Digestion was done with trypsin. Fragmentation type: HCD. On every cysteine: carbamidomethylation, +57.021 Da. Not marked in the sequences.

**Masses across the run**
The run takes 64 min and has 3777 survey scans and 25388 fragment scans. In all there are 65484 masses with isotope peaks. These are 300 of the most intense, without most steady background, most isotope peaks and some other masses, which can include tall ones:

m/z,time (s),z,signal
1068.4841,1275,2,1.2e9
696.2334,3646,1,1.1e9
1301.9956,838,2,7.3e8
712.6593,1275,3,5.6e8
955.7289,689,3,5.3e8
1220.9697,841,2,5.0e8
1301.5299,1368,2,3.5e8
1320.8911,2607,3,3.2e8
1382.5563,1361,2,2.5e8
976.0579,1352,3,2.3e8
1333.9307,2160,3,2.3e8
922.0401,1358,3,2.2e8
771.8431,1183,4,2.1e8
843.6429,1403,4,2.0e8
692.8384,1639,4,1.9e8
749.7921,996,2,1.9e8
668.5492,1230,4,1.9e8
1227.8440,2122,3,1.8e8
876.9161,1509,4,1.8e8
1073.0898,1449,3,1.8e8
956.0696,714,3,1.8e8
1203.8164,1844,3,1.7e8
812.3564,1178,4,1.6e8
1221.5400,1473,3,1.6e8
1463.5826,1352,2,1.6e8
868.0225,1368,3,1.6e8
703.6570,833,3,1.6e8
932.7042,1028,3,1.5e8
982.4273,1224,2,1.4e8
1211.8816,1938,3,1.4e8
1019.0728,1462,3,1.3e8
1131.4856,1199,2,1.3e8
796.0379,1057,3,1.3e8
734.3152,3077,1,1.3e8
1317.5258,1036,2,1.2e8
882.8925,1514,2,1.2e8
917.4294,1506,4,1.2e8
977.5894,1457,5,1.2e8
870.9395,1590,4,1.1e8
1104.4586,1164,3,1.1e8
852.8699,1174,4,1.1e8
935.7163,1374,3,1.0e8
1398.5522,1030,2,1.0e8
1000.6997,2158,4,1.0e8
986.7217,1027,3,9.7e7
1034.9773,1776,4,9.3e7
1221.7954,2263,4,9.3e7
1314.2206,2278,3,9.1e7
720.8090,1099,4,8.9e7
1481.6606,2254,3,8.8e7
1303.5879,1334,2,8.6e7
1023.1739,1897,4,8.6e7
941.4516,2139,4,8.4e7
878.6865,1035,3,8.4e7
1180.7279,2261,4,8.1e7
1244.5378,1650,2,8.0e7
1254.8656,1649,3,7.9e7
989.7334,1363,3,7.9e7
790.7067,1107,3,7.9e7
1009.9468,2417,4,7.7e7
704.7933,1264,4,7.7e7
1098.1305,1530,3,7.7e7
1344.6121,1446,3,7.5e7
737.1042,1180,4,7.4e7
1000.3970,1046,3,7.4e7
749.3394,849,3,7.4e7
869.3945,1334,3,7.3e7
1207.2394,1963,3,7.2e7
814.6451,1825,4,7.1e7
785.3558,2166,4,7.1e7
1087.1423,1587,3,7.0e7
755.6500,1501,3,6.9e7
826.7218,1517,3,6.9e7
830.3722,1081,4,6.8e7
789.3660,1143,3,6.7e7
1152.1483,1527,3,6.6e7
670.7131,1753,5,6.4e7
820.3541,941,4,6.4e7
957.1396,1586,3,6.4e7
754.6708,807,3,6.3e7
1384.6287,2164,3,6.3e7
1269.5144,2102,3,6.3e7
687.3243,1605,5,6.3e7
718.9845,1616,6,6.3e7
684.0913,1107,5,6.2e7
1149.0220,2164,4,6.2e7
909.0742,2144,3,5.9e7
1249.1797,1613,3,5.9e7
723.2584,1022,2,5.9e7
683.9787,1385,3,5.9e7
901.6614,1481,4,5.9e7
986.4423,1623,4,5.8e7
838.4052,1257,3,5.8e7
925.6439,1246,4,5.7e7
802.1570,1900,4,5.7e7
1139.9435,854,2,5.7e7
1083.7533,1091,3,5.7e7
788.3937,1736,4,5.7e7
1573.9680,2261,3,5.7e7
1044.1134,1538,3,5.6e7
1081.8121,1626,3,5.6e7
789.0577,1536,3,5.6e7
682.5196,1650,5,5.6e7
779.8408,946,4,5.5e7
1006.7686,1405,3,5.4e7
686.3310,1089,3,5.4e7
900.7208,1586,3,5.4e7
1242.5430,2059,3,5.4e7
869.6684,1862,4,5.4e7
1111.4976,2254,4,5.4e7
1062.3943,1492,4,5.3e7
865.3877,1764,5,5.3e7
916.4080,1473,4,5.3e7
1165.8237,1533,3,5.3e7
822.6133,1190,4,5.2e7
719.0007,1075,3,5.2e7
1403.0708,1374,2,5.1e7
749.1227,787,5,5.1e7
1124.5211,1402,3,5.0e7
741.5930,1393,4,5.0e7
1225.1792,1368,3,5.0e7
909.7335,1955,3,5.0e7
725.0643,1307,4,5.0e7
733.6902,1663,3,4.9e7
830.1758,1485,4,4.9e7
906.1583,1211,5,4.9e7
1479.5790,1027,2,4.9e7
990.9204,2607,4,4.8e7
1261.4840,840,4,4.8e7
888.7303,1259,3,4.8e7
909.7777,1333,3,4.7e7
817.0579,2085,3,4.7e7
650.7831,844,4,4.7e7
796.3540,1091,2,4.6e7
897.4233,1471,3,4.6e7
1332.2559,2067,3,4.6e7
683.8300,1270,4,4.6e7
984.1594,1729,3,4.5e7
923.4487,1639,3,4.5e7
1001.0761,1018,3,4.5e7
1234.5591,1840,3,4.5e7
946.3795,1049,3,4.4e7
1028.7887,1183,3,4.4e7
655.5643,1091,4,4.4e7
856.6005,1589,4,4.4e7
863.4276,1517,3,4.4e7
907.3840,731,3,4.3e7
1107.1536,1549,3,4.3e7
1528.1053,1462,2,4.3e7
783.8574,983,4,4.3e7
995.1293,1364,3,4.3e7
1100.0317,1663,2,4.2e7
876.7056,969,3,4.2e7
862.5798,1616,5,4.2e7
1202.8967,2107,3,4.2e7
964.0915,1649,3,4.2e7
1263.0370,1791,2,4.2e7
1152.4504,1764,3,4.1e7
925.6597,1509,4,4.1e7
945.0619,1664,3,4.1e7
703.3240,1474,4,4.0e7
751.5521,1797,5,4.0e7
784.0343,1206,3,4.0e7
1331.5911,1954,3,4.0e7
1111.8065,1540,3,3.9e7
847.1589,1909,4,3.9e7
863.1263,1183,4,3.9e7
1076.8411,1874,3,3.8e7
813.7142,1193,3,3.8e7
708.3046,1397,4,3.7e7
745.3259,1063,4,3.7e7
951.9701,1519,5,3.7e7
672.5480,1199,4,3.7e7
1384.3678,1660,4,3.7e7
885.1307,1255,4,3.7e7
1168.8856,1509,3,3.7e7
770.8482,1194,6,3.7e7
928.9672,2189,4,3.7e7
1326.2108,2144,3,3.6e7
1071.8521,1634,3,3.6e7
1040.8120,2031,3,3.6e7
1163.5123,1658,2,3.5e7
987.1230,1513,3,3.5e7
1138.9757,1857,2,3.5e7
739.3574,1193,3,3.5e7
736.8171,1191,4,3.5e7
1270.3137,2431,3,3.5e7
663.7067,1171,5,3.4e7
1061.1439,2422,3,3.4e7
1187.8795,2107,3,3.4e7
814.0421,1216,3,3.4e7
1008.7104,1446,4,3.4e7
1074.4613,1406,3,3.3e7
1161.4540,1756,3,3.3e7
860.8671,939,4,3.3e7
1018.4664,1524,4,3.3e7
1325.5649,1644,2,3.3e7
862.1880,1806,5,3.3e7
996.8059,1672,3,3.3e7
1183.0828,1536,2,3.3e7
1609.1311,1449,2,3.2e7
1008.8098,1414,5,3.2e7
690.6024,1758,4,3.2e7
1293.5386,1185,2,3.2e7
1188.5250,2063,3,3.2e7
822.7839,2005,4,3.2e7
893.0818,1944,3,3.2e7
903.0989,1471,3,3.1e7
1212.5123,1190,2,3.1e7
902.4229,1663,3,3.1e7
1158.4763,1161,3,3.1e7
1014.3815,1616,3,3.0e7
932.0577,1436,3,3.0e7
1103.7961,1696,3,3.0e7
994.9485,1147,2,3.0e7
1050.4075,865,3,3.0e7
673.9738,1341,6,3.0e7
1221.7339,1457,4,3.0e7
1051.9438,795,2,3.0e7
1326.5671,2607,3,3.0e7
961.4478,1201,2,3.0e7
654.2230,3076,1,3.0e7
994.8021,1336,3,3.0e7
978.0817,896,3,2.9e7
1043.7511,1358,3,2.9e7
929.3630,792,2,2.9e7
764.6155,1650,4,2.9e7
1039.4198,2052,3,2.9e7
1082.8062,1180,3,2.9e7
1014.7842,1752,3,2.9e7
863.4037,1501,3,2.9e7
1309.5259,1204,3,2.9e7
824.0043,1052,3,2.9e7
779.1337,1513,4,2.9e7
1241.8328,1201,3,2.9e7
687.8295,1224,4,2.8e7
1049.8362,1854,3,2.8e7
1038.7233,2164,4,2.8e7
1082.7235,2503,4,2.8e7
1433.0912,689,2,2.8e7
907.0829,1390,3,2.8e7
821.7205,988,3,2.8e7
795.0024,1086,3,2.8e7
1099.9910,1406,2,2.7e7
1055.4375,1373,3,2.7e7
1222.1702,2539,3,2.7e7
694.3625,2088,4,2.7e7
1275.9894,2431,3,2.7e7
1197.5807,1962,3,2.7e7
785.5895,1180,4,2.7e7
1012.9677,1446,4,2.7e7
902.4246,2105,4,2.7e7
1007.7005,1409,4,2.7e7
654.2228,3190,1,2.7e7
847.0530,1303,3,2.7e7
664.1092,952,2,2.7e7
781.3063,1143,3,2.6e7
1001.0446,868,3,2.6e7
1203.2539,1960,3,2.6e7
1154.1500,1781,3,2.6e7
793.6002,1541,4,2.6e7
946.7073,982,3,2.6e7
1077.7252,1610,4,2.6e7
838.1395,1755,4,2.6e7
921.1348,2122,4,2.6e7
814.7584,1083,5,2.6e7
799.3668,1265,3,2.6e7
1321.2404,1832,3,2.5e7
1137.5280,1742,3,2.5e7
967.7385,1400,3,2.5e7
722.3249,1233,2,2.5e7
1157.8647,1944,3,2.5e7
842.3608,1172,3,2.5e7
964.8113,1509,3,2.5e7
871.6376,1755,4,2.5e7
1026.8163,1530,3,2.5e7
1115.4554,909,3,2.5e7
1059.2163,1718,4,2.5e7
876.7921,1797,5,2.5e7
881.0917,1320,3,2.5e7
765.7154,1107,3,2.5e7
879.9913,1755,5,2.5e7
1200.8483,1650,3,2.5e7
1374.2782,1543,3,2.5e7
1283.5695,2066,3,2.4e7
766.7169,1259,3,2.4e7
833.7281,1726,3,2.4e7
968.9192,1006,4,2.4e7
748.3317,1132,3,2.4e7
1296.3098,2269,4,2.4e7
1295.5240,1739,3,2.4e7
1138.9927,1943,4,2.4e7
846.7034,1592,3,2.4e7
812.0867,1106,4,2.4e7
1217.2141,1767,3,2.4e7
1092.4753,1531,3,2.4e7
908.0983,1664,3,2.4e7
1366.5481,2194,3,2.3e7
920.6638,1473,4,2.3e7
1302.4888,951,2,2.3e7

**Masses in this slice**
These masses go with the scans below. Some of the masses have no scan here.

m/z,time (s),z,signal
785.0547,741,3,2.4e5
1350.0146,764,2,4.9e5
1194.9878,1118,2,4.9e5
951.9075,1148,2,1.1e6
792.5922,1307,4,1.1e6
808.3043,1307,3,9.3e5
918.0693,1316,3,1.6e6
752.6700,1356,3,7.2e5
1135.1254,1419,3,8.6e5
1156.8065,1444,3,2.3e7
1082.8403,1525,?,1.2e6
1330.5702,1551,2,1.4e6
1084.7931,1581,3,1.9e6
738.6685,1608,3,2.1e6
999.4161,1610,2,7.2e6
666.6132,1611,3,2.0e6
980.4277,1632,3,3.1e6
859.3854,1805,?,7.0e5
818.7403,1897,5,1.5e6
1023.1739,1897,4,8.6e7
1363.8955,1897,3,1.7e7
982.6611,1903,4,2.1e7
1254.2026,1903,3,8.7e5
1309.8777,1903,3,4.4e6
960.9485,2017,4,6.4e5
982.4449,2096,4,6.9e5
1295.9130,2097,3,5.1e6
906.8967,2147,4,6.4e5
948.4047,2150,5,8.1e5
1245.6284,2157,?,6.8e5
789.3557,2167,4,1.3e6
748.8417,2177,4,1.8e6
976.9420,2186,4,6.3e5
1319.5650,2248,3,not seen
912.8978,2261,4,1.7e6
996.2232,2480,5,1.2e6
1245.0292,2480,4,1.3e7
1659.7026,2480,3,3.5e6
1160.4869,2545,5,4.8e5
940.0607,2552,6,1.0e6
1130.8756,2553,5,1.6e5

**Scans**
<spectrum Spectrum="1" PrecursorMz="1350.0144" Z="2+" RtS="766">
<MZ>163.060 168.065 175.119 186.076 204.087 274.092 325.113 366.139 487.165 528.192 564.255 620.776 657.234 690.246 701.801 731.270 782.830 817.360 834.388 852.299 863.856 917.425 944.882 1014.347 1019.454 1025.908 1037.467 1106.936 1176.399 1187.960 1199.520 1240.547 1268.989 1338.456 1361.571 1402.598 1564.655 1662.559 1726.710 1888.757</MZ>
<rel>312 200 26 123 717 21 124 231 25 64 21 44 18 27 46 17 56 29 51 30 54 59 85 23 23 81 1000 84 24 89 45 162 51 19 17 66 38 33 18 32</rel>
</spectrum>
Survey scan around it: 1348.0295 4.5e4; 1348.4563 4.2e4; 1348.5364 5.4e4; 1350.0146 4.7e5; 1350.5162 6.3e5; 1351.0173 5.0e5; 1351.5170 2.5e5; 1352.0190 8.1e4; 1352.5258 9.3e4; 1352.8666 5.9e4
Suggested sequence: GNVSACAR with an N-glycan of about 1865 Da, composition not settled
ID confidence: 90%
Peak identities: HexNAc-2H2O oxonium at 168.065, y1 at 175.119, HexNAc-H2O oxonium at 186.076, HexNAc oxonium at 204.087, HexHexNAc oxonium at 366.139, Hex2HexNAc oxonium at 528.192, y5 at 564.255, Y2^2+ at 620.776, Y3^2+ at 701.801, Y4^2+ at 782.830, Y0 at 834.388, Y5^2+ at 863.856, Y1 at 1037.467, Y2 at 1240.547, Y3 at 1402.598, Y4 at 1564.655, Y5 at 1726.710

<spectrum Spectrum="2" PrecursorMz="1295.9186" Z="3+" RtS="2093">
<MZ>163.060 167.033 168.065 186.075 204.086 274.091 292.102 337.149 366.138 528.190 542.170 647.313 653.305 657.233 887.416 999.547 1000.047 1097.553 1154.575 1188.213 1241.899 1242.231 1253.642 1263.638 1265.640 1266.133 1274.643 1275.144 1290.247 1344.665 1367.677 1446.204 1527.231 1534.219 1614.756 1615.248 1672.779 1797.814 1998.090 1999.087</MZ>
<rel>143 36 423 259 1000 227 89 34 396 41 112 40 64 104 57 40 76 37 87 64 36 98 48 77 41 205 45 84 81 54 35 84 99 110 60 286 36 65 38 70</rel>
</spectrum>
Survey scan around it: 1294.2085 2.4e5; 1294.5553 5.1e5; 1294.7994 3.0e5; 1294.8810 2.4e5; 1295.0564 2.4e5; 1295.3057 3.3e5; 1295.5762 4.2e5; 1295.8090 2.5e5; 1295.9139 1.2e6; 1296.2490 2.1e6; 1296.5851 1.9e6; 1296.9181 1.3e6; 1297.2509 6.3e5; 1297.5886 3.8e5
Suggested sequence: none found

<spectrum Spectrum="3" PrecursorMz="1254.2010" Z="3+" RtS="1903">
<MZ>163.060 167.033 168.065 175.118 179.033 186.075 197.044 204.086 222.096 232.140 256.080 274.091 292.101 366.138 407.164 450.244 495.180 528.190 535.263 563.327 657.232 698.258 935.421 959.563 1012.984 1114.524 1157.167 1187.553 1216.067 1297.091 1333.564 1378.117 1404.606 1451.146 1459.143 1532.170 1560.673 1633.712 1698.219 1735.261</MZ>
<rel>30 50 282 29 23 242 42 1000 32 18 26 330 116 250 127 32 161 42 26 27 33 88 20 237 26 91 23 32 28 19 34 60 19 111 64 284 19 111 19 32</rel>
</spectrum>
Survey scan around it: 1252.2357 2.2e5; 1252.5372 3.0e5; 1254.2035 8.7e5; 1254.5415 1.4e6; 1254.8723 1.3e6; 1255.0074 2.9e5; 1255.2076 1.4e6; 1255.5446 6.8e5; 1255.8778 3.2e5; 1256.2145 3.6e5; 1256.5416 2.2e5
Suggested sequence: SSCGKEN(HexNAc4Hex3Fuc1NeuAc1)TSDPSLVIAFGR
ID confidence: 90%
Peak identities: HexNAc-2H2O oxonium at 168.065, y1 at 175.118, HexNAc-H2O oxonium at 186.075, HexNAc oxonium at 204.086, y2 at 232.140, NeuAc-H2O oxonium at 274.091, NeuAc oxonium at 292.101, HexHexNAc oxonium at 366.138, y4 at 450.244, Hex2HexNAc oxonium at 528.190, y5 at 563.327, HexHexNAcNeuAc oxonium at 657.232, y9 at 959.563, Y0^2+ at 1012.984, Y1^2+ at 1114.524, Y1+Fuc^2+ at 1187.553, Y2^2+ at 1216.067, Y3^2+ at 1297.091, Y4^2+ at 1378.117, Y5^2+ at 1459.143

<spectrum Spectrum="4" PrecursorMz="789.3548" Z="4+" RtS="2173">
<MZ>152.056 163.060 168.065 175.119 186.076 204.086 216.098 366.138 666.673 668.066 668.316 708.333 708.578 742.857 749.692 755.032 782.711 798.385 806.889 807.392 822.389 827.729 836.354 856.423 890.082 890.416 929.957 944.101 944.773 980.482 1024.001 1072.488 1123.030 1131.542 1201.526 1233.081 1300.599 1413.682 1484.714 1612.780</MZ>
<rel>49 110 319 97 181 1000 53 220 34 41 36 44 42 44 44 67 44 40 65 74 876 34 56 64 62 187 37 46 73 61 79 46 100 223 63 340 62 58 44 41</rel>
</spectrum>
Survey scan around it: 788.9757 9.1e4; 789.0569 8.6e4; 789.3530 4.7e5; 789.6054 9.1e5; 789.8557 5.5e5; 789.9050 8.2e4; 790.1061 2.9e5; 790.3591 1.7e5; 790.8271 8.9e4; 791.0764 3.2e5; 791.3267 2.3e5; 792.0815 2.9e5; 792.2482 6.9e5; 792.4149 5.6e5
Suggested sequence: TN(HexNAc2Hex3)STFVQALVEHVKEECDR
ID confidence: 90%
Peak identities: HexNAc-2H2O oxonium at 168.065, y1 at 175.119, HexNAc-H2O oxonium at 186.076, HexNAc oxonium at 204.086, b2 at 216.098, HexHexNAc oxonium at 366.138, Y3^4+ at 708.333, Y3^4+ M+1 at 708.578, y12^2+ at 742.857, y13^2+ at 806.889, y13^2+ M+1 at 807.392, Y1^3+ at 822.389, y6 at 836.354, y14^2+ at 856.423, Y2^3+ at 890.082, Y2^3+ M+1 at 890.416, y15^2+ at 929.957, Y3^3+ at 944.101, y16^2+ at 980.482, y17^2+ at 1024.001, y8 at 1072.488, Y0^2+ at 1131.542, y9 at 1201.526, Y1^2+ at 1233.081, y10 at 1300.599, y11 at 1413.682, y12 at 1484.714, y13 at 1612.780

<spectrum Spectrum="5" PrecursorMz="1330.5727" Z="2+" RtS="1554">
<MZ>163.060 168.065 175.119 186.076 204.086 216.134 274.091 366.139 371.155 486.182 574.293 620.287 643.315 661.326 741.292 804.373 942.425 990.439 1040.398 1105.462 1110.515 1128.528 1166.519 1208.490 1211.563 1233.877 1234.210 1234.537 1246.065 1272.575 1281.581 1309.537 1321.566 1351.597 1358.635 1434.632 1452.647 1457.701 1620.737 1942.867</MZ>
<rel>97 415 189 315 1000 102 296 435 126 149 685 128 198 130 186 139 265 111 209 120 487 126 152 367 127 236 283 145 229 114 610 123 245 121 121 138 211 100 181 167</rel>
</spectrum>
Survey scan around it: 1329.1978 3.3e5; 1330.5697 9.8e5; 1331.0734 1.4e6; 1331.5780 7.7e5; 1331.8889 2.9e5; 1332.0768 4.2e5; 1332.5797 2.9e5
Suggested sequence: SKETSSPGTDDVFTPAPSDS(ph)PSSQR
ID confidence: 85%
Peak identities: y1 at 175.119, b2 at 216.134, int(PGTD) at 371.155, int(PGTDD) at 486.182, y5 at 574.293, b6 at 620.287, y6-98 at 643.315, y6 at 741.292, y9-98 at 942.425, b10 at 990.439, y9 at 1040.398, b11 at 1105.462, y11-98 at 1110.515, y11 at 1208.490, y12-98 at 1211.563, precursor-98^2+ at 1281.581, y12 at 1309.537, precursor-18^2+ at 1321.566, b13 at 1351.597, y13-98 at 1358.635, b14-18 at 1434.632, b14 at 1452.647, y14-98 at 1457.701, b16 at 1620.737, y19-98 at 1942.867

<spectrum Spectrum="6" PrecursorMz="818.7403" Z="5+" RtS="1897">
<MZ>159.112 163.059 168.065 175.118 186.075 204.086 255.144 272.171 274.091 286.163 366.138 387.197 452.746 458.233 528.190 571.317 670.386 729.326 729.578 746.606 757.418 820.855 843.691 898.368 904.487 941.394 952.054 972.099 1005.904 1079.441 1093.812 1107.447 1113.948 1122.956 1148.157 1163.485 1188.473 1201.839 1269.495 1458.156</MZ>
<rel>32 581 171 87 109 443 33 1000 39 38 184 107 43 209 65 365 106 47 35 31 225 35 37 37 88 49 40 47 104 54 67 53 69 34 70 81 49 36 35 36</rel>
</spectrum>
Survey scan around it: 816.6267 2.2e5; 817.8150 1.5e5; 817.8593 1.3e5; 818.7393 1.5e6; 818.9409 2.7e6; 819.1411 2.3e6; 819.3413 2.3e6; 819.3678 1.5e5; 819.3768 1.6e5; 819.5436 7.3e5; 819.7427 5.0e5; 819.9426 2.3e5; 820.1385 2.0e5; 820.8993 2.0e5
Suggested sequence: HNNDTQHIWESDSNEFSVIADPR plus an N-glycan near 1378 Da; its composition is open
ID confidence: 90%
Peak identities: HexNAc-2H2O oxonium at 168.065, y1 at 175.118, HexNAc-H2O oxonium at 186.075, HexNAc oxonium at 204.086, y2-17 at 255.144, y2 at 272.171, y5^2+ at 286.163, HexHexNAc oxonium at 366.138, y3 at 387.197, y8^2+ at 452.746, y4 at 458.233, Hex2HexNAc oxonium at 528.190, y5 at 571.317, y6 at 670.386, Y1^4+ at 729.326, Y1^4+ M+1 at 729.578, y7 at 757.418, y8 at 904.487, Y1^3+ at 972.099, Y3^3+ at 1093.812, Y5^3+ at 1201.839

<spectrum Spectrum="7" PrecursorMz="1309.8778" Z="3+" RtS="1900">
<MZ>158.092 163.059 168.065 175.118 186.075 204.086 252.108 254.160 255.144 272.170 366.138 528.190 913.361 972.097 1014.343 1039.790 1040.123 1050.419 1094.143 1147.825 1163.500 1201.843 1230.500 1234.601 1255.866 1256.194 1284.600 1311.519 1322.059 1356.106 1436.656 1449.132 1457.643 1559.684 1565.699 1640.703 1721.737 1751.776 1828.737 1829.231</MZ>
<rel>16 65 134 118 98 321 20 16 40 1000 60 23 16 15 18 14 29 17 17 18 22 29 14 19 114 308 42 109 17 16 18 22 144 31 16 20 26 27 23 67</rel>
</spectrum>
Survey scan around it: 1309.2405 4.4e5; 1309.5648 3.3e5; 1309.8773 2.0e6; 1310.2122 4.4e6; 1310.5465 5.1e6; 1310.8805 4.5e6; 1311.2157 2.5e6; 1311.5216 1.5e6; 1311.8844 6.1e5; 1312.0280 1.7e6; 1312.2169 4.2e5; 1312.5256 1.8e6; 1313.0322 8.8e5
Suggested sequence: HNN(HexNAc2Hex5)DTQHIWESDSNEFSVIADPR
ID confidence: 90%
Peak identities: y1-17 at 158.092, HexNAc-2H2O oxonium at 168.065, y1 at 175.118, HexNAc-H2O oxonium at 186.075, HexNAc oxonium at 204.086, b2 at 252.108, y2-18 at 254.160, y2-17 at 255.144, y2 at 272.170, HexHexNAc oxonium at 366.138, Hex2HexNAc oxonium at 528.190, Y1^3+ at 972.097, Y2^3+ at 1039.790, Y2^3+ M+1 at 1040.123, Y4^3+ at 1147.825, Y5^3+ at 1201.843, y11 at 1234.601, Y0^2+ at 1356.106, y13 at 1436.656, Y1^2+ at 1457.643, y14 at 1565.699, y15 at 1751.776

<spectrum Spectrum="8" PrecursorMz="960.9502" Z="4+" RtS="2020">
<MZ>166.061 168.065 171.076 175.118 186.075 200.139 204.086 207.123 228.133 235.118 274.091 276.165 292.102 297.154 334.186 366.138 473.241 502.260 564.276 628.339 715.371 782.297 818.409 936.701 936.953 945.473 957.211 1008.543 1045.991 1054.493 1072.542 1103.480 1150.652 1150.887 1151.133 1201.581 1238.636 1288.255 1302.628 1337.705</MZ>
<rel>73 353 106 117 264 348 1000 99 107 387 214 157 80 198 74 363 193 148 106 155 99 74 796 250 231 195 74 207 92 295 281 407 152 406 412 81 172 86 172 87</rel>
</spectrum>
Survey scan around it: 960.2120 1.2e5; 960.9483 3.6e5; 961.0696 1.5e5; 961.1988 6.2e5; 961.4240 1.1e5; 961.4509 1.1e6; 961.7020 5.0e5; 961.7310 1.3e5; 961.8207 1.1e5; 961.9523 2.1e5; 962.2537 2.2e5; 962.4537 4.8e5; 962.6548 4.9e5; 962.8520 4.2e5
Suggested sequence: NIS(ph)AGSLGSLLGHHHGQGAESDPHVTEPLM(ox)GGVPETR
ID confidence: 35%
Competing matches: NISAGS(ph)LGSLLGHHHGQGAESDPHVTEPLM(ox)GGVPETR - 20%; NISAGSLGS(ph)LLGHHHGQGAESDPHVTEPLM(ox)GGVPETR - 15%; NISAGSLGSLLGHHHGQGAES(ph)DPHVTEPLM(ox)GGVPETR - 5%
Peak identities, taking the likeliest candidate: y1 at 175.118, a2 at 200.139, b2 at 228.133, y2 at 276.165, b3-98 at 297.154, int(PHV) at 334.186, y4 at 502.260, int(PHVTE) at 564.276, y7 at 715.371, y15^2+ at 818.409, y10-64 at 1008.543, b22-98^2+ at 1054.493, y10 at 1072.542, b22^2+ at 1103.480, y11 at 1201.581, y12-64 at 1238.636, y12 at 1302.628, y13-64 at 1337.705

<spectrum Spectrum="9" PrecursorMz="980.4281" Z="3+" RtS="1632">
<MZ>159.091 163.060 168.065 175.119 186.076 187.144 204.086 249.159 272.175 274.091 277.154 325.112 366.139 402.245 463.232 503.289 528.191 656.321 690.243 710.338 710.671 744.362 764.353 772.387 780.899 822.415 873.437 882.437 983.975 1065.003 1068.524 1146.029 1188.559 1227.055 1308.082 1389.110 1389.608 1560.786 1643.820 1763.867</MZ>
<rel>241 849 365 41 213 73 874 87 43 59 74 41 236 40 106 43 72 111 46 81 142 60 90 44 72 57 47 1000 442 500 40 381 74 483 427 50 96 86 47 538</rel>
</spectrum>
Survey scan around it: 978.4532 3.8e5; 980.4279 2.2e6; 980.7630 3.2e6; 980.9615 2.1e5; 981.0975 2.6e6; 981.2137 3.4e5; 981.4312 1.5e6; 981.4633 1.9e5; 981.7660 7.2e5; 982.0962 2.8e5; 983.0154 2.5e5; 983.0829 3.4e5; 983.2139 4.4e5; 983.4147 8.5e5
Suggested sequence: LYWISSGNHTINR carrying about 1378 Da of N-glycan of unsettled composition
ID confidence: 90%
Peak identities: imm W at 159.091, HexNAc-2H2O oxonium at 168.065, y1 at 175.119, HexNAc-H2O oxonium at 186.076, HexNAc oxonium at 204.086, a2 at 249.159, b2 at 277.154, HexHexNAc oxonium at 366.139, y3 at 402.245, b3 at 463.232, y4 at 503.289, Hex2HexNAc oxonium at 528.191, Y2^3+ at 656.321, Y3^3+ at 710.338, Y3^3+ M+1 at 710.671, Y4^3+ at 764.353, Y0^2+ at 780.899, Y1^2+ at 882.437, Y2^2+ at 983.975, Y3^2+ at 1065.003, Y4^2+ at 1146.029, Y5^2+ at 1227.055, Y0 at 1560.786, Y1 at 1763.867

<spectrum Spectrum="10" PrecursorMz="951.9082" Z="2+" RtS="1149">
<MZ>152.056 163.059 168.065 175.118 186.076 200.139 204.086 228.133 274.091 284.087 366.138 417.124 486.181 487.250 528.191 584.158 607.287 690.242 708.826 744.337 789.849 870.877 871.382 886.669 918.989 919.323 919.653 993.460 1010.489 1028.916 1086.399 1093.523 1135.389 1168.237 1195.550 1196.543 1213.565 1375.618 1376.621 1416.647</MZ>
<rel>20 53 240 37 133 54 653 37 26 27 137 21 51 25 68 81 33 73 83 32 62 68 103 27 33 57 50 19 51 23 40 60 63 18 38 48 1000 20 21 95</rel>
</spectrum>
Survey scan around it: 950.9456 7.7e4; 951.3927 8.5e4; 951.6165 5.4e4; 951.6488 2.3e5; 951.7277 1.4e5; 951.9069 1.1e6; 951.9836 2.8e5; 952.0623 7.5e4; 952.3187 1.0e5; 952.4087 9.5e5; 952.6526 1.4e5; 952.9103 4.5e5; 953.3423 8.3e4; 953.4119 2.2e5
Suggested sequence: NIETN(HexNAc2Hex3)YTR
ID confidence: 90%
Peak identities: HexNAc-2H2O oxonium at 168.065, y1 at 175.118, HexNAc-H2O oxonium at 186.076, a2 at 200.139, HexNAc oxonium at 204.086, b2 at 228.133, HexHexNAc oxonium at 366.138, Hex2HexNAc oxonium at 528.191, Y1^2+ at 607.287, Y2^2+ at 708.826, Y3^2+ at 789.849, Y4^2+ at 870.877, Y4^2+ M+1 at 871.382, Y0 at 1010.489, Y1 at 1213.565, Y2 at 1416.647

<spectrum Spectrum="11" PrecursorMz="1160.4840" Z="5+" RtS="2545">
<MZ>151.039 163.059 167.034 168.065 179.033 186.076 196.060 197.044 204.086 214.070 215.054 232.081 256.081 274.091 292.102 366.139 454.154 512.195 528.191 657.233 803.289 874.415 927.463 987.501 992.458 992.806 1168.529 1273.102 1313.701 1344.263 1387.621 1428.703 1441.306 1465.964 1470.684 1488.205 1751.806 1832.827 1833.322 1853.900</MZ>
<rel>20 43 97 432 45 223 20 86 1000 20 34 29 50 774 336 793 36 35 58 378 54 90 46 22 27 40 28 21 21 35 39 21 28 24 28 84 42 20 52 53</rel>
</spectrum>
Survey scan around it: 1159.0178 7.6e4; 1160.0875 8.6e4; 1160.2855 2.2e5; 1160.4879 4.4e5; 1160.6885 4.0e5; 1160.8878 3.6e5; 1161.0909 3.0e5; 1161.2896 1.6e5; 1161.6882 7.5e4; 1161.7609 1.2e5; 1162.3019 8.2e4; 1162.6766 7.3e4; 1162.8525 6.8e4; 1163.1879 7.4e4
Suggested sequence: NISDGFDGIPDNVDAALALPAHSYSGR, glycosylated (about 3026 Da of glycan, composition uncertain)
ID confidence: 90%
Peak identities: HexNAc-2H2O oxonium at 168.065, HexNAc-H2O oxonium at 186.076, HexNAc oxonium at 204.086, HexHexNAc oxonium at 366.139, HexHexNAcFuc oxonium at 512.195, Hex2HexNAc oxonium at 528.191, y8 at 874.415, y18^2+ at 927.463, y9 at 987.501, Y1^3+ at 992.458, y25^2+ at 1273.102, y13 at 1313.701, y14 at 1428.703, Y1^2+ at 1488.205, Y4^2+ at 1751.806, Y5^2+ at 1832.827, Y5^2+ M+1 at 1833.322, y18 at 1853.900

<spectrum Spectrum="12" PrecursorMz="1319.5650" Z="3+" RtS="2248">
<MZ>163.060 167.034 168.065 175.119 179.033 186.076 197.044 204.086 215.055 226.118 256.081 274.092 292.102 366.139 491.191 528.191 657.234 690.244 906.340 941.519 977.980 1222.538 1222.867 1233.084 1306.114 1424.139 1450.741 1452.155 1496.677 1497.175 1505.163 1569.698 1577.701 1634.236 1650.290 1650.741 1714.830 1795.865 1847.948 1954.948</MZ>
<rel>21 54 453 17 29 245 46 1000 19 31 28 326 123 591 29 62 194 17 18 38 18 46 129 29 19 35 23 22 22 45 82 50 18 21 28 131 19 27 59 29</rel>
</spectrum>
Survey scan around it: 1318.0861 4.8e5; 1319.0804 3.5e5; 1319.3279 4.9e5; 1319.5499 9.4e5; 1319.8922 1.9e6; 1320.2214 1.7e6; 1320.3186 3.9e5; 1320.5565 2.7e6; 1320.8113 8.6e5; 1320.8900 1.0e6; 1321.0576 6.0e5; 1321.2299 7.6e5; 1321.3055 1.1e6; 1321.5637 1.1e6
Suggested sequence: no peptide assigned

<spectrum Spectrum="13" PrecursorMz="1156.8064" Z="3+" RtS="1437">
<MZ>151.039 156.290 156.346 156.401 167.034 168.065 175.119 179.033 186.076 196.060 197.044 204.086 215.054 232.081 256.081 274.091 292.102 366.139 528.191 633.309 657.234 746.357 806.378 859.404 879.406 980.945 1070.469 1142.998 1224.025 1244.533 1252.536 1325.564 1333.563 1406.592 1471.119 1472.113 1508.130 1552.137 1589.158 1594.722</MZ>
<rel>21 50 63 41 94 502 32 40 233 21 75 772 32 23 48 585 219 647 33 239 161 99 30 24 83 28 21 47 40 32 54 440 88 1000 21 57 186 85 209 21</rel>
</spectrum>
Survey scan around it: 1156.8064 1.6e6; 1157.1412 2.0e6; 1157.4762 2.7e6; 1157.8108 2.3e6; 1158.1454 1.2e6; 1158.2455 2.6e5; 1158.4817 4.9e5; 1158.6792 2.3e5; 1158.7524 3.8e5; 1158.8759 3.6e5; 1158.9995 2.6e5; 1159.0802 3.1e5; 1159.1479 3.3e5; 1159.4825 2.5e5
Suggested sequence: none found

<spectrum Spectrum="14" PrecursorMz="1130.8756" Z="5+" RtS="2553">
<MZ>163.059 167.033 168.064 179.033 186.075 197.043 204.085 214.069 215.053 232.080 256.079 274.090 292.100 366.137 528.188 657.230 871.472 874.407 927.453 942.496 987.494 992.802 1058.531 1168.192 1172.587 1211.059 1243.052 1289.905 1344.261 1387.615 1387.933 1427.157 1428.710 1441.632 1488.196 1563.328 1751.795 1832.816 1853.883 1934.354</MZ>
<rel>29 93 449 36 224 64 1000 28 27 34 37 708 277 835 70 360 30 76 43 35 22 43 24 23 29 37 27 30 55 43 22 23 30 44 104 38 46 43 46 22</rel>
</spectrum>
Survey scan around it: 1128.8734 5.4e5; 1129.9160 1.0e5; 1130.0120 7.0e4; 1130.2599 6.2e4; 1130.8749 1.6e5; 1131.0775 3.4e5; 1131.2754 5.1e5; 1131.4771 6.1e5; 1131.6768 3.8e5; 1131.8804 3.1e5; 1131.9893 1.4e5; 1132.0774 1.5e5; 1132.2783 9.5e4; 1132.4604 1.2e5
Suggested sequence: not identified

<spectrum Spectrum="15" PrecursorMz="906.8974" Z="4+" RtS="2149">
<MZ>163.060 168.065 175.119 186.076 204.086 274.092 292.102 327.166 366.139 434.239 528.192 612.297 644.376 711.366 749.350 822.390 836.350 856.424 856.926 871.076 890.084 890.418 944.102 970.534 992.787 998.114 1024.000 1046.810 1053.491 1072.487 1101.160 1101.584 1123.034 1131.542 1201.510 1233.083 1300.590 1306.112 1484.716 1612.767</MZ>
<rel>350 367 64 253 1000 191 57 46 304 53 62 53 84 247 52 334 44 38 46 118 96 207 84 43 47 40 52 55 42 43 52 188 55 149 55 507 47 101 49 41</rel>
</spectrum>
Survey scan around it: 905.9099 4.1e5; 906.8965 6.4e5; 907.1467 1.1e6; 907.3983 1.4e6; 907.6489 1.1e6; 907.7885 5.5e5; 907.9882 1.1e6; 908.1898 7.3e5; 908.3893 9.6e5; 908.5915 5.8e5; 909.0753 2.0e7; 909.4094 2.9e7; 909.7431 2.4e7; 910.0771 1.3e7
Suggested sequence: TNSTFVQALVEHVKEECDR with an N-glycan of about 1362 Da, composition not settled
ID confidence: 90%
Peak identities: HexNAc-2H2O oxonium at 168.065, y1 at 175.119, HexNAc-H2O oxonium at 186.076, HexNAc oxonium at 204.086, HexHexNAc oxonium at 366.139, Hex2HexNAc oxonium at 528.192, Y1^3+ at 822.390, y6 at 836.350, y14^2+ at 856.424, y14^2+ M+1 at 856.926, Y1+Fuc^3+ at 871.076, Y2^3+ at 890.084, Y2^3+ M+1 at 890.418, Y3^3+ at 944.102, Y4^3+ at 998.114, y17^2+ at 1024.000, y8 at 1072.487, Y0^2+ at 1131.542, y9 at 1201.510, Y1^2+ at 1233.083, y10 at 1300.590, Y1+Fuc^2+ at 1306.112, y12 at 1484.716, y13 at 1612.767

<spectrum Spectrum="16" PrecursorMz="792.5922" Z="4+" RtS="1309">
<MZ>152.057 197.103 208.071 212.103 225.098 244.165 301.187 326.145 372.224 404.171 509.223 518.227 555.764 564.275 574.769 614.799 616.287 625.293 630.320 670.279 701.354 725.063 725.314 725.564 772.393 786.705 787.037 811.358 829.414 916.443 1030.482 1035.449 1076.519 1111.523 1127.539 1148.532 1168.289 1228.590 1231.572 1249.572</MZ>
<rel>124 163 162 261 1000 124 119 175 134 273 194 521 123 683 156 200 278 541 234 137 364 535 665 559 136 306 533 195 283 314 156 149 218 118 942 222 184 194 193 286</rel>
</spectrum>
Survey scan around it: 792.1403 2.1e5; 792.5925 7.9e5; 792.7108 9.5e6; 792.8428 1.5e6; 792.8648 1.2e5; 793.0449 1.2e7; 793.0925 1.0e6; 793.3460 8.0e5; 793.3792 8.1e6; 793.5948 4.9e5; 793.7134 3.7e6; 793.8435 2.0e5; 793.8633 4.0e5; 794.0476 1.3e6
Suggested sequence: SHTSEGAHLDITPNSGAAGNS(ph)AGPKSM(ox)EVSC selected as M+2
ID confidence: 15%
Competing matches: SHTSEGAHLDITPNSGAAGNSAGPKSM(ox)EVS(ph)C selected as M+2 - 10%; SHTSEGAHLDITPNS(ph)GAAGNSAGPKSM(ox)EVSC selected as M+2 - 10%; SHTSEGAHLDITPNSGAAGNS(ph)AGP(ox)KSMEVSC selected as M+2 - 5%
Peak identities, taking the likeliest candidate: a2 at 197.103, b2 at 225.098, b3 at 326.145, b8^2+ at 404.171, b10-18^2+ at 509.223, b10^2+ at 518.227, b11^2+ at 574.769, b12-18^2+ at 616.287, b12^2+ at 625.293, b7 at 670.279, b10 at 1035.449, b11 at 1148.532, b12-18 at 1231.572, b12 at 1249.572

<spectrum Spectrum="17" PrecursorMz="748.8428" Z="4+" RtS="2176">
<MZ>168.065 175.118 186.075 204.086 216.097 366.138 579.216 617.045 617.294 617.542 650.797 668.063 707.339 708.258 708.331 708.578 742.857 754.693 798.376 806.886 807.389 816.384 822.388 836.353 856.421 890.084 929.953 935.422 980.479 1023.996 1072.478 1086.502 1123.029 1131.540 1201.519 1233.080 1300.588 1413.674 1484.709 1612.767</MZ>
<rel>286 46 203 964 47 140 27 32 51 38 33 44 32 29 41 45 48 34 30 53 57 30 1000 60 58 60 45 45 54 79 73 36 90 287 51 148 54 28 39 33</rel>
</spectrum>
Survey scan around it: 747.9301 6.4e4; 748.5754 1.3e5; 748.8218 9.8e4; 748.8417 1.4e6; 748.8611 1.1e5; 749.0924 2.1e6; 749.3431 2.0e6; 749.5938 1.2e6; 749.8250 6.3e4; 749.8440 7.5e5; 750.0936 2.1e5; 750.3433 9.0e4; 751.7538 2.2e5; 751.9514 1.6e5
Suggested sequence: TN(HexNAc2Hex2)STFVQALVEHVKEECDR
ID confidence: 90%
Peak identities: HexNAc-2H2O oxonium at 168.065, y1 at 175.118, HexNAc-H2O oxonium at 186.075, HexNAc oxonium at 204.086, b2 at 216.097, HexHexNAc oxonium at 366.138, y4 at 579.216, Y1^4+ at 617.045, Y1^4+ M+1 at 617.294, Y1^4+ M+2 at 617.542, y10^2+ at 650.797, y11^2+ at 707.339, y5 at 708.258, Y3^4+ at 708.331, Y3^4+ M+1 at 708.578, y12^2+ at 742.857, Y0^3+ at 754.693, y13-17^2+ at 798.376, y13^2+ at 806.886, y13^2+ M+1 at 807.389, Y1^3+ at 822.388, y6 at 836.353, y14^2+ at 856.421, Y2^3+ at 890.084, y15^2+ at 929.953, y7 at 935.422, y16^2+ at 980.479, y17^2+ at 1023.996, y8 at 1072.478, Y0^2+ at 1131.540, y9 at 1201.519, Y1^2+ at 1233.080, y10 at 1300.588, y11 at 1413.674, y12 at 1484.709, y13 at 1612.767

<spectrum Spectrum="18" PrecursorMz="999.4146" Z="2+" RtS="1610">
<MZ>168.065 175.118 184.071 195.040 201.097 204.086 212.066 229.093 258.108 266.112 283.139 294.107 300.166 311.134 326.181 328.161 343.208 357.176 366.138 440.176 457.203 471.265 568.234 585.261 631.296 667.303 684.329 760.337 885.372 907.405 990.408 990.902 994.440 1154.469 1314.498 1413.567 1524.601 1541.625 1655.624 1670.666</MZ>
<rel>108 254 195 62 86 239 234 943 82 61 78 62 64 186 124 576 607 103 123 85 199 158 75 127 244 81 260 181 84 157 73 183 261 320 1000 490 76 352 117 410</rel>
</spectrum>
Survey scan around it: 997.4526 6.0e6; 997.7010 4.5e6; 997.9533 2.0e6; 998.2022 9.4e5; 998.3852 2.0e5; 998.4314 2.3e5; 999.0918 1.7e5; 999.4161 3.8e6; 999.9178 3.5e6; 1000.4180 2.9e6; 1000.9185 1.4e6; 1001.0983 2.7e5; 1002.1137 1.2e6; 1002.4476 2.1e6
Suggested sequence: NNVEQVCCSFECQPAR
ID confidence: 99%
Peak identities: y1 at 175.118, a2 at 201.097, b2-17 at 212.066, b2 at 229.093, int(EQ) at 258.108, a3 at 300.166, b3-17 at 311.134, y3-17 at 326.181, b3 at 328.161, y3 at 343.208, int(VEQ) at 357.176, b4-17 at 440.176, b4 at 457.203, y4 at 471.265, b5-17 at 568.234, b5 at 585.261, y5 at 631.296, b6-17 at 667.303, b6 at 684.329, y6 at 760.337, y14^2+ at 885.372, y7 at 907.405, precursor-18^2+ at 990.408, precursor-17^2+ at 990.902, y8 at 994.440, y9 at 1154.469, y10 at 1314.498, y11 at 1413.567, y12-17 at 1524.601, y12 at 1541.625, b13 at 1655.624, y13 at 1670.666

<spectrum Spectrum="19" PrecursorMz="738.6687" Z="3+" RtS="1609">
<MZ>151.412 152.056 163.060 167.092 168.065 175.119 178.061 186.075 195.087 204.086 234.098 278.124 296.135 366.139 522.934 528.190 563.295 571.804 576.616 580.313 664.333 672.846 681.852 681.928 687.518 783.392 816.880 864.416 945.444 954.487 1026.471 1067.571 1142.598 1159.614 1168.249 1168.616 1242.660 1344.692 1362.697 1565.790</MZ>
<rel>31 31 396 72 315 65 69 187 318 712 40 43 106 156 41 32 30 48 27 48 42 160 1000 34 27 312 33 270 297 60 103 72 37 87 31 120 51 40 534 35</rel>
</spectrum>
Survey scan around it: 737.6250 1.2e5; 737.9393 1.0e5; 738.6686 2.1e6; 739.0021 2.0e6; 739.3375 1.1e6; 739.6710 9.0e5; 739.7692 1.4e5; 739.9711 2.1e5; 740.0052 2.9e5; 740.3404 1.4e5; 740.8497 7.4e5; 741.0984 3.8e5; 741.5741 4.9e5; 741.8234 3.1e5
Suggested sequence: GHTLTLN(HexNAc2Hex4)FTR
ID confidence: 90%
Peak identities: a2 at 167.092, HexNAc-2H2O oxonium at 168.065, y1 at 175.119, HexNAc-H2O oxonium at 186.075, b2 at 195.087, HexNAc oxonium at 204.086, b3-18 at 278.124, b3 at 296.135, HexHexNAc oxonium at 366.139, Hex2HexNAc oxonium at 528.190, Y3^3+ at 576.616, Y0^2+ at 580.313, Y1^2+ at 681.852, Y2^2+ at 783.392, Y3^2+ at 864.416, Y4^2+ at 945.444, Y5^2+ at 1026.471, Y0 at 1159.614, Y1 at 1362.697, Y2 at 1565.790

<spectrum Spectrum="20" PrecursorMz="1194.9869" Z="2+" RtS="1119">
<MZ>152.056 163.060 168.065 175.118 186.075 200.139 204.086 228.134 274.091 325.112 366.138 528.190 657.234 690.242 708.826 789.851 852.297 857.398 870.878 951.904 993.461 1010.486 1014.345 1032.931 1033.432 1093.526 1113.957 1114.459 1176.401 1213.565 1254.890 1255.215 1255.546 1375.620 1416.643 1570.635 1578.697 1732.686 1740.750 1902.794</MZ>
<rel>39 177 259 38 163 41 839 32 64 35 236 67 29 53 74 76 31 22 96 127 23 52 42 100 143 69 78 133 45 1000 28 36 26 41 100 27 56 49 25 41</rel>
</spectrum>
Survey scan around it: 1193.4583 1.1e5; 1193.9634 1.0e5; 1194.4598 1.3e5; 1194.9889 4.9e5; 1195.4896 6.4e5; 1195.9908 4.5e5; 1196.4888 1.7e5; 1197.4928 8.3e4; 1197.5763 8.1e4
Suggested sequence: NIETNYTR, glycosylated (about 1378 Da of glycan, composition uncertain)
ID confidence: 90%
Peak identities: HexNAc-2H2O oxonium at 168.065, y1 at 175.118, HexNAc-H2O oxonium at 186.075, a2 at 200.139, HexNAc oxonium at 204.086, b2 at 228.134, HexHexNAc oxonium at 366.138, Hex2HexNAc oxonium at 528.190, Y2^2+ at 708.826, Y3^2+ at 789.851, Y4^2+ at 870.878, Y5^2+ at 951.904, Y0 at 1010.486, Y1 at 1213.565, Y2 at 1416.643, Y3 at 1578.697, Y4 at 1740.750, Y5 at 1902.794

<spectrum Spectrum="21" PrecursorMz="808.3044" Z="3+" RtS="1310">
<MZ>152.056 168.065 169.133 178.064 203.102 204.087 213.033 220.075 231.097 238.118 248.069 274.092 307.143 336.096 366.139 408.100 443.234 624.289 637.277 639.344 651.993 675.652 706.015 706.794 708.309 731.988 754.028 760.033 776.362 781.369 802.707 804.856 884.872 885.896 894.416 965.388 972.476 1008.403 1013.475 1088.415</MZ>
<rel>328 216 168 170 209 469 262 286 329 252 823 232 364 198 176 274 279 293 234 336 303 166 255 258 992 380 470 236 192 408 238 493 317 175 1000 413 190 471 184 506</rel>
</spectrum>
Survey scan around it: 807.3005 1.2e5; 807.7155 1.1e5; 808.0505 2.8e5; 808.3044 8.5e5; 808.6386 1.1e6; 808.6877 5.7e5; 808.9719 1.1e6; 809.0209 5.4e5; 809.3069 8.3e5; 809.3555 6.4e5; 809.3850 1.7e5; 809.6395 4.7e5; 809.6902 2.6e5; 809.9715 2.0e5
Suggested sequence: SCCSCCPVGCAKCAQGCICK
ID confidence: 90%
Peak identities: a2 at 220.075, b2 at 248.069, y2 at 307.143, b3 at 408.100, y5 at 637.277, y12^2+ at 706.794, y14^2+ at 804.856, y15^2+ at 884.872, y17^2+ at 1008.403, y18^2+ at 1088.415

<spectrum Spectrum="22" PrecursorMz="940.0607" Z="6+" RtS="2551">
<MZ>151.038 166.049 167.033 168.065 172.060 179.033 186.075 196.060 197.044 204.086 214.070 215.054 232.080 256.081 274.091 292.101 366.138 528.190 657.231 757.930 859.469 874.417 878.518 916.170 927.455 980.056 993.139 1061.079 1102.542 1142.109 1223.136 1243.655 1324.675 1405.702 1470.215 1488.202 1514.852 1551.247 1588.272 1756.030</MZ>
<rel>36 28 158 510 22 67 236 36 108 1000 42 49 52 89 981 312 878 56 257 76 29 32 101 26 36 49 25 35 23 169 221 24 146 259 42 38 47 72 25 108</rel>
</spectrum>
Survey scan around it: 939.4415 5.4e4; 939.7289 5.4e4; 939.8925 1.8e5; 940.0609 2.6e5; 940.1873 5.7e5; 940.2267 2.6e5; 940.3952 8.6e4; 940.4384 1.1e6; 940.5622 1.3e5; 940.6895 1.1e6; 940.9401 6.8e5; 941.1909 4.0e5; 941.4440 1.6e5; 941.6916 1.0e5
Suggested sequence: no confident match

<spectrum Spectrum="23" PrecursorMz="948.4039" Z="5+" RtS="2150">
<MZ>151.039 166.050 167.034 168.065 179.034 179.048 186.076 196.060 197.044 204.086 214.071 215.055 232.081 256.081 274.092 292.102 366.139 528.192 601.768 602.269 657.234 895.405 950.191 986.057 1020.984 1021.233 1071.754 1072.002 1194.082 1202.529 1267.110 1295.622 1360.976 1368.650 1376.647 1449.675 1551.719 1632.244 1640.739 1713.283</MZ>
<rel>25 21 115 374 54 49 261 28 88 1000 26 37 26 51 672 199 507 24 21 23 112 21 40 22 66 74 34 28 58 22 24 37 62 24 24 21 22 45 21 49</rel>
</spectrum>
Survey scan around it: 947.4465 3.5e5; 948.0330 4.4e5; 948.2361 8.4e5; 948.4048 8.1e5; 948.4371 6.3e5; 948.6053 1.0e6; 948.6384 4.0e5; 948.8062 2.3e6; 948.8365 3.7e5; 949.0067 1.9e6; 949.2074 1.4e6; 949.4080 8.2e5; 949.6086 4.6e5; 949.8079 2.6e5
Suggested sequence: not identified

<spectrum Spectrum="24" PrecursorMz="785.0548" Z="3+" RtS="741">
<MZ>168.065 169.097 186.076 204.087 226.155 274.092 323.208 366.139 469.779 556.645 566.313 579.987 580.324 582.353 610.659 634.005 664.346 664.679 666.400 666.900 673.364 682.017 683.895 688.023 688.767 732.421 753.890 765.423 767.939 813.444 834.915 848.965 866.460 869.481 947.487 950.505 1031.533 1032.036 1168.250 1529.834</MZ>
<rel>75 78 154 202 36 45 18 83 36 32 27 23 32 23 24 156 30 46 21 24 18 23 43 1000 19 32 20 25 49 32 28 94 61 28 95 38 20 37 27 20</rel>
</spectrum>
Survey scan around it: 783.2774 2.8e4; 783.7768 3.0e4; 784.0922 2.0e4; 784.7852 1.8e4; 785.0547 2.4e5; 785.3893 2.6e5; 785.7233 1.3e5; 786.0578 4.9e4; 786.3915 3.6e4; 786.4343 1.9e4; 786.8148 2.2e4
Suggested sequence: unidentified

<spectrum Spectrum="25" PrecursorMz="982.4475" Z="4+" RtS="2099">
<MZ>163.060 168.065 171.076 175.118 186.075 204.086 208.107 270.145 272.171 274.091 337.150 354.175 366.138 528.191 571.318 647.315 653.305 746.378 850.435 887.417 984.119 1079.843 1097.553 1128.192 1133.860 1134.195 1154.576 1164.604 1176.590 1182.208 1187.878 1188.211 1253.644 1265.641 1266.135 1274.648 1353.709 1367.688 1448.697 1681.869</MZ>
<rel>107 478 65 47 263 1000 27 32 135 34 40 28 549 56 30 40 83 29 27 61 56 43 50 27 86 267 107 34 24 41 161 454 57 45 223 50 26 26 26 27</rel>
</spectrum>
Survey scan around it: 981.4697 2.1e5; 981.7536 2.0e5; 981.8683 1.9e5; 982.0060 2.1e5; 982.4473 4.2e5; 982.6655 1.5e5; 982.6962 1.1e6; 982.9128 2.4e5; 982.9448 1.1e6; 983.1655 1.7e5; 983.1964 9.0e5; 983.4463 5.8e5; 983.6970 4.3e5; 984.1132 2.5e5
Suggested sequence: QPQPNVSELVVGPLPHPSYMR carrying about 1582 Da of N-glycan of unsettled composition
ID confidence: 90%
Peak identities: HexNAc-2H2O oxonium at 168.065, y1 at 175.118, HexNAc-H2O oxonium at 186.075, HexNAc oxonium at 204.086, b2-18 at 208.107, b3-17 at 337.150, b3 at 354.175, HexHexNAc oxonium at 366.138, Hex2HexNAc oxonium at 528.191, b6-17 at 647.315, y5 at 653.305, y7 at 887.417, Y5^3+ at 1079.843, y9 at 1097.553, y10 at 1154.576, y11 at 1253.644, Y1^2+ at 1274.648, y15 at 1681.869

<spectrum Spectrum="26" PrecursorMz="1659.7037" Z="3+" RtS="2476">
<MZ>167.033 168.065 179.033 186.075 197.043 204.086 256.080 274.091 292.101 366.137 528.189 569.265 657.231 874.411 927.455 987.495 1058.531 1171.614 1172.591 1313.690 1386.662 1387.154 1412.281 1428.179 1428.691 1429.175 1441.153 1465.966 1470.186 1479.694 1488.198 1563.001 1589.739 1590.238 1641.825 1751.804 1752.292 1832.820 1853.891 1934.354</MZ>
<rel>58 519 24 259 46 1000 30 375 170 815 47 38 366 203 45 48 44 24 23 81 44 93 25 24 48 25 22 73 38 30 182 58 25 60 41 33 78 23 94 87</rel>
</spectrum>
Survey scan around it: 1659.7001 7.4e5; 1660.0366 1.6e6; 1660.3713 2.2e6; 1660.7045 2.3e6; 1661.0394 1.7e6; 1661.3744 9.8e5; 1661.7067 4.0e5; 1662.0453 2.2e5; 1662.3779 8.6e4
Suggested sequence: N(HexNAc4Hex5NeuAc2)ISDGFDGIPDNVDAALALPAHSYSGR
ID confidence: 90%
Peak identities: HexNAc-2H2O oxonium at 168.065, HexNAc-H2O oxonium at 186.075, HexNAc oxonium at 204.086, NeuAc-H2O oxonium at 274.091, NeuAc oxonium at 292.101, HexHexNAc oxonium at 366.137, Hex2HexNAc oxonium at 528.189, y5 at 569.265, HexHexNAcNeuAc oxonium at 657.231, y8 at 874.411, y18^2+ at 927.455, y9 at 987.495, y10 at 1058.531, y11 at 1171.614, y13 at 1313.690, Y0^2+ at 1386.662, Y0^2+ M+1 at 1387.154, Y1^2+ at 1488.198, Y2^2+ at 1589.739, Y2^2+ M+1 at 1590.238, y16 at 1641.825, Y5^2+ at 1832.820, y18 at 1853.891

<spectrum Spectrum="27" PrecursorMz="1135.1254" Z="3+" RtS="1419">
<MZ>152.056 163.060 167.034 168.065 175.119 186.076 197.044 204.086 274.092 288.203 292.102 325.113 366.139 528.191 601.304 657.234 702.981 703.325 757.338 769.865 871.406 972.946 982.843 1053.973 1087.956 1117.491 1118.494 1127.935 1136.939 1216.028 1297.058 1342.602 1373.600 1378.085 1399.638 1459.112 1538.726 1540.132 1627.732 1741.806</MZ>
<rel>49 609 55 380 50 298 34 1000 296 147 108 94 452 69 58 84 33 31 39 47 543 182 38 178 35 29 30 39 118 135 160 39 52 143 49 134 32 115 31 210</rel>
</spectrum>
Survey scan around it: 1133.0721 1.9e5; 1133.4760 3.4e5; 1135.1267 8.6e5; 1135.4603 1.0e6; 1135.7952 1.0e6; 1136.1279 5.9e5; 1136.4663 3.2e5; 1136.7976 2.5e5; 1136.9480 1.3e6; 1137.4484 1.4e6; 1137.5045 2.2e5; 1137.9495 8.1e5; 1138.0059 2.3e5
Suggested sequence: none found

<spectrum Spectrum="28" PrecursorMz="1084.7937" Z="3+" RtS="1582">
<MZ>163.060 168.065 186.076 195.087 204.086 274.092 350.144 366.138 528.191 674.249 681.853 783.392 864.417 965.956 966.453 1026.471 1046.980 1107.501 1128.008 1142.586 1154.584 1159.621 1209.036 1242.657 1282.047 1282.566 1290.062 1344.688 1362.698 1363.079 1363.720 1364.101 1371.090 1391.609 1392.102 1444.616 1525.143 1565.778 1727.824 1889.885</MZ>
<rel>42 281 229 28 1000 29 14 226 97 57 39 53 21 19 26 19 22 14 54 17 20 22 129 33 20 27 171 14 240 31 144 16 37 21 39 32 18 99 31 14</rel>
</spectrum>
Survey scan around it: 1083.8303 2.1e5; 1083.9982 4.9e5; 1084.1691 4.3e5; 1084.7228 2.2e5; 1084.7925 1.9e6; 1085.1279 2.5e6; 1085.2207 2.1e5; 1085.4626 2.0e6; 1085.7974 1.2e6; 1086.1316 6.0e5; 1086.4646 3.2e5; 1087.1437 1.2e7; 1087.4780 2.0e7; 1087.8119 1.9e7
Suggested sequence: unknown

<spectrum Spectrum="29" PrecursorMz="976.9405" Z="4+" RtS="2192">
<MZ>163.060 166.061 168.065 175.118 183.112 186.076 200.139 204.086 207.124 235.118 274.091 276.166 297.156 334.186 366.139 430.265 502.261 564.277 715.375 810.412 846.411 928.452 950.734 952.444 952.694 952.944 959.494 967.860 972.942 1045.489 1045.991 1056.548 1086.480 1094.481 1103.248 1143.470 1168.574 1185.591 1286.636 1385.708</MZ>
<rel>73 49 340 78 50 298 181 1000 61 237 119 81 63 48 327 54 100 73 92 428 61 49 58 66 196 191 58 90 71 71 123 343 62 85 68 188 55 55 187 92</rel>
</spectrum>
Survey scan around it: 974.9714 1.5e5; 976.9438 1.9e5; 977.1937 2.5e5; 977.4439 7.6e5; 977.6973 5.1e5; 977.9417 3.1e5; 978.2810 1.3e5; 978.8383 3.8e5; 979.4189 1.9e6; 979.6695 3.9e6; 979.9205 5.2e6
Suggested sequence: NIS(ph)AGSLGS(ph)LLGHHHGQGAESDPHVTEPLMGGVPETR
ID confidence: 25%
Competing matches: NIS(ph)AGS(ph)LGSLLGHHHGQGAESDPHVTEPLMGGVPETR - 20%; NISAGS(ph)LGS(ph)LLGHHHGQGAESDPHVTEPLMGGVPETR - 15%; NIS(ph)AGSLGSLLGHHHGQGAES(ph)DPHVTEPLMGGVPETR - 10%
Peak identities, taking the likeliest candidate: y1 at 175.118, a2 at 200.139, y2 at 276.166, b3-98 at 297.156, int(PHV) at 334.186, y4 at 502.261, int(PHVTE) at 564.277, y7 at 715.375, y15^2+ at 810.412, y8 at 846.411, precursor-98^4+ at 952.444, precursor-98^4+ M+1 at 952.694, precursor-98^4+ M+2 at 952.944, y9 at 959.494, y10 at 1056.548, b22-98^2+ at 1094.481, b22^2+ at 1143.470, y11-17 at 1168.574, y11 at 1185.591, y12 at 1286.636, y13 at 1385.708

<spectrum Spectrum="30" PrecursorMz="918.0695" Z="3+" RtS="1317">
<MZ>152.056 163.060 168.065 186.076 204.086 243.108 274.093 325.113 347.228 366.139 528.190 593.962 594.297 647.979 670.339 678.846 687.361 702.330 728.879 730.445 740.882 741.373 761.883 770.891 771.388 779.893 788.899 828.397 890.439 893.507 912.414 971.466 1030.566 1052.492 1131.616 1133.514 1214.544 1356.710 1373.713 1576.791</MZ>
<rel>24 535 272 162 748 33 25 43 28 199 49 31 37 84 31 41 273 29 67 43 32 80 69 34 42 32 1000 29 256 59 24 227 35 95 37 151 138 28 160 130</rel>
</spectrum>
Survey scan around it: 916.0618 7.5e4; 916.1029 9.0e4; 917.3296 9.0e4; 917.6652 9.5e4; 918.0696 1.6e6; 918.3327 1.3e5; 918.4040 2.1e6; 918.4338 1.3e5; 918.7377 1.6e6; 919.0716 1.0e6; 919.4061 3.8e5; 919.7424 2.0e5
Suggested sequence: N(HexNAc2Hex6)QTHYALQASLK
ID confidence: 90%
Peak identities: HexNAc-2H2O oxonium at 168.065, HexNAc-H2O oxonium at 186.076, HexNAc oxonium at 204.086, b2 at 243.108, y3 at 347.228, HexHexNAc oxonium at 366.139, Hex2HexNAc oxonium at 528.190, Y2^3+ at 593.962, Y2^3+ M+1 at 594.297, Y3^3+ at 647.979, Y0^2+ at 687.361, y7 at 730.445, Y1^2+ at 788.899, b7 at 828.397, Y2^2+ at 890.439, y8 at 893.507, Y3^2+ at 971.466, y9 at 1030.566, Y4^2+ at 1052.492, y10 at 1131.616, Y5^2+ at 1133.514, Y0 at 1373.713, Y1 at 1576.791

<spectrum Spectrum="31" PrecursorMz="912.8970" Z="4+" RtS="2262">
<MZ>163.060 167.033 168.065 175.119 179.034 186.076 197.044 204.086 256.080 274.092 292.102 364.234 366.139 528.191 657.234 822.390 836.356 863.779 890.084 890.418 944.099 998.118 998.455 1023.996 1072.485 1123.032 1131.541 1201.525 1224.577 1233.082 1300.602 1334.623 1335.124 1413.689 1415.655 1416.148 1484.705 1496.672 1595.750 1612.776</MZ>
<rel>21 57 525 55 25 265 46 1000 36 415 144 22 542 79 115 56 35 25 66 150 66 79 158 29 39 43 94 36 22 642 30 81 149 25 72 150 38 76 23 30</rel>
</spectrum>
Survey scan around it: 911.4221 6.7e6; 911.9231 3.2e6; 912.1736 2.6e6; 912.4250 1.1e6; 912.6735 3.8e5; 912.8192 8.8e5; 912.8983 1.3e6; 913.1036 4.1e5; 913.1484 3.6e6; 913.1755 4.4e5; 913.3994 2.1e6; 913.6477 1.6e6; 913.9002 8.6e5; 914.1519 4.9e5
Suggested sequence: TN(HexNAc3Hex3NeuAc1)STFVQALVEHVKEECDR
ID confidence: 90%
Peak identities: HexNAc-2H2O oxonium at 168.065, y1 at 175.119, HexNAc-H2O oxonium at 186.076, HexNAc oxonium at 204.086, NeuAc-H2O oxonium at 274.092, NeuAc oxonium at 292.102, HexHexNAc oxonium at 366.139, Hex2HexNAc oxonium at 528.191, HexHexNAcNeuAc oxonium at 657.234, Y1^3+ at 822.390, y6 at 836.356, Y2^3+ at 890.084, Y2^3+ M+1 at 890.418, Y3^3+ at 944.099, Y4^3+ at 998.118, Y4^3+ M+1 at 998.455, y17^2+ at 1023.996, y8 at 1072.485, Y0^2+ at 1131.541, y9 at 1201.525, Y1^2+ at 1233.082, y10 at 1300.602, Y2^2+ at 1334.623, Y2^2+ M+1 at 1335.124, y11 at 1413.689, Y3^2+ at 1415.655, Y3^2+ M+1 at 1416.148, y12 at 1484.705, Y4^2+ at 1496.672, y13-17 at 1595.750, y13 at 1612.776

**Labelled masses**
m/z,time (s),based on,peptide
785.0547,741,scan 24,not assigned
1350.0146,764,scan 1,GNVSACAR carrying about 1865 Da of N-glycan of unsettled composition
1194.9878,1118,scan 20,NIETNYTR carrying about 1378 Da of N-glycan of unsettled composition
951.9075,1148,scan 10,NIETN(HexNAc2Hex3)YTR
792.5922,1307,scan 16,SHTSEGAHLDITPNSGAAGNS(ph)AGPKSM(ox)EVSC selected as M+2 (only a guess)
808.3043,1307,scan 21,SCCSCCPVGCAKCAQGCICK
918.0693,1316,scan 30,N(HexNAc2Hex6)QTHYALQASLK
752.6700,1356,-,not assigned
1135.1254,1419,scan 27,not assigned
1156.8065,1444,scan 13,not assigned
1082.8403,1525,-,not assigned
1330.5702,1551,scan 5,SKETSSPGTDDVFTPAPSDS(ph)PSSQR
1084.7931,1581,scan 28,not assigned
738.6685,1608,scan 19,GHTLTLN(HexNAc2Hex4)FTR
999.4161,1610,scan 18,NNVEQVCCSFECQPAR
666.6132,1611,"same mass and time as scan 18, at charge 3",NNVEQVCCSFECQPAR
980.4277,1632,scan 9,"LYWISSGNHTINR, glycosylated (about 1378 Da of glycan, composition uncertain)"
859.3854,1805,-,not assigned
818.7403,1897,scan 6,HNNDTQHIWESDSNEFSVIADPR plus an N-glycan near 1378 Da; its composition is open
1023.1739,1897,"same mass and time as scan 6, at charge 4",HNNDTQHIWESDSNEFSVIADPR carrying about 1378 Da of N-glycan of unsettled composition
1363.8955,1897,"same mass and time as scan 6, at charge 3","HNNDTQHIWESDSNEFSVIADPR with an N-glycan of about 1378 Da, composition not settled"
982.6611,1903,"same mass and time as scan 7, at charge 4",HNN(HexNAc2Hex5)DTQHIWESDSNEFSVIADPR
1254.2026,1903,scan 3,SSCGKEN(HexNAc4Hex3Fuc1NeuAc1)TSDPSLVIAFGR
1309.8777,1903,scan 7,HNN(HexNAc2Hex5)DTQHIWESDSNEFSVIADPR
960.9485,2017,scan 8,NIS(ph)AGSLGSLLGHHHGQGAESDPHVTEPLM(ox)GGVPETR (only a guess)
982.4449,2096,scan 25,"QPQPNVSELVVGPLPHPSYMR with an N-glycan of about 1582 Da, composition not settled"
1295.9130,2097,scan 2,not assigned
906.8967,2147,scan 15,TNSTFVQALVEHVKEECDR carrying about 1362 Da of N-glycan of unsettled composition
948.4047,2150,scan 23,not assigned
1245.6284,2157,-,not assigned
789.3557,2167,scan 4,TN(HexNAc2Hex3)STFVQALVEHVKEECDR
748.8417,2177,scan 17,TN(HexNAc2Hex2)STFVQALVEHVKEECDR
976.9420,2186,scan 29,NIS(ph)AGSLGS(ph)LLGHHHGQGAESDPHVTEPLMGGVPETR (only a guess)
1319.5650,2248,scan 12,not assigned
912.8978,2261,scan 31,TN(HexNAc3Hex3NeuAc1)STFVQALVEHVKEECDR
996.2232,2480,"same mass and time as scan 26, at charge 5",N(HexNAc4Hex5NeuAc2)ISDGFDGIPDNVDAALALPAHSYSGR
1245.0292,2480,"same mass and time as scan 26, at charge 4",N(HexNAc4Hex5NeuAc2)ISDGFDGIPDNVDAALALPAHSYSGR
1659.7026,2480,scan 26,N(HexNAc4Hex5NeuAc2)ISDGFDGIPDNVDAALALPAHSYSGR
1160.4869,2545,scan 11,"NISDGFDGIPDNVDAALALPAHSYSGR, glycosylated (about 3026 Da of glycan, composition uncertain)"
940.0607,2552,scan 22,not assigned
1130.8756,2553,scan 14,not assigned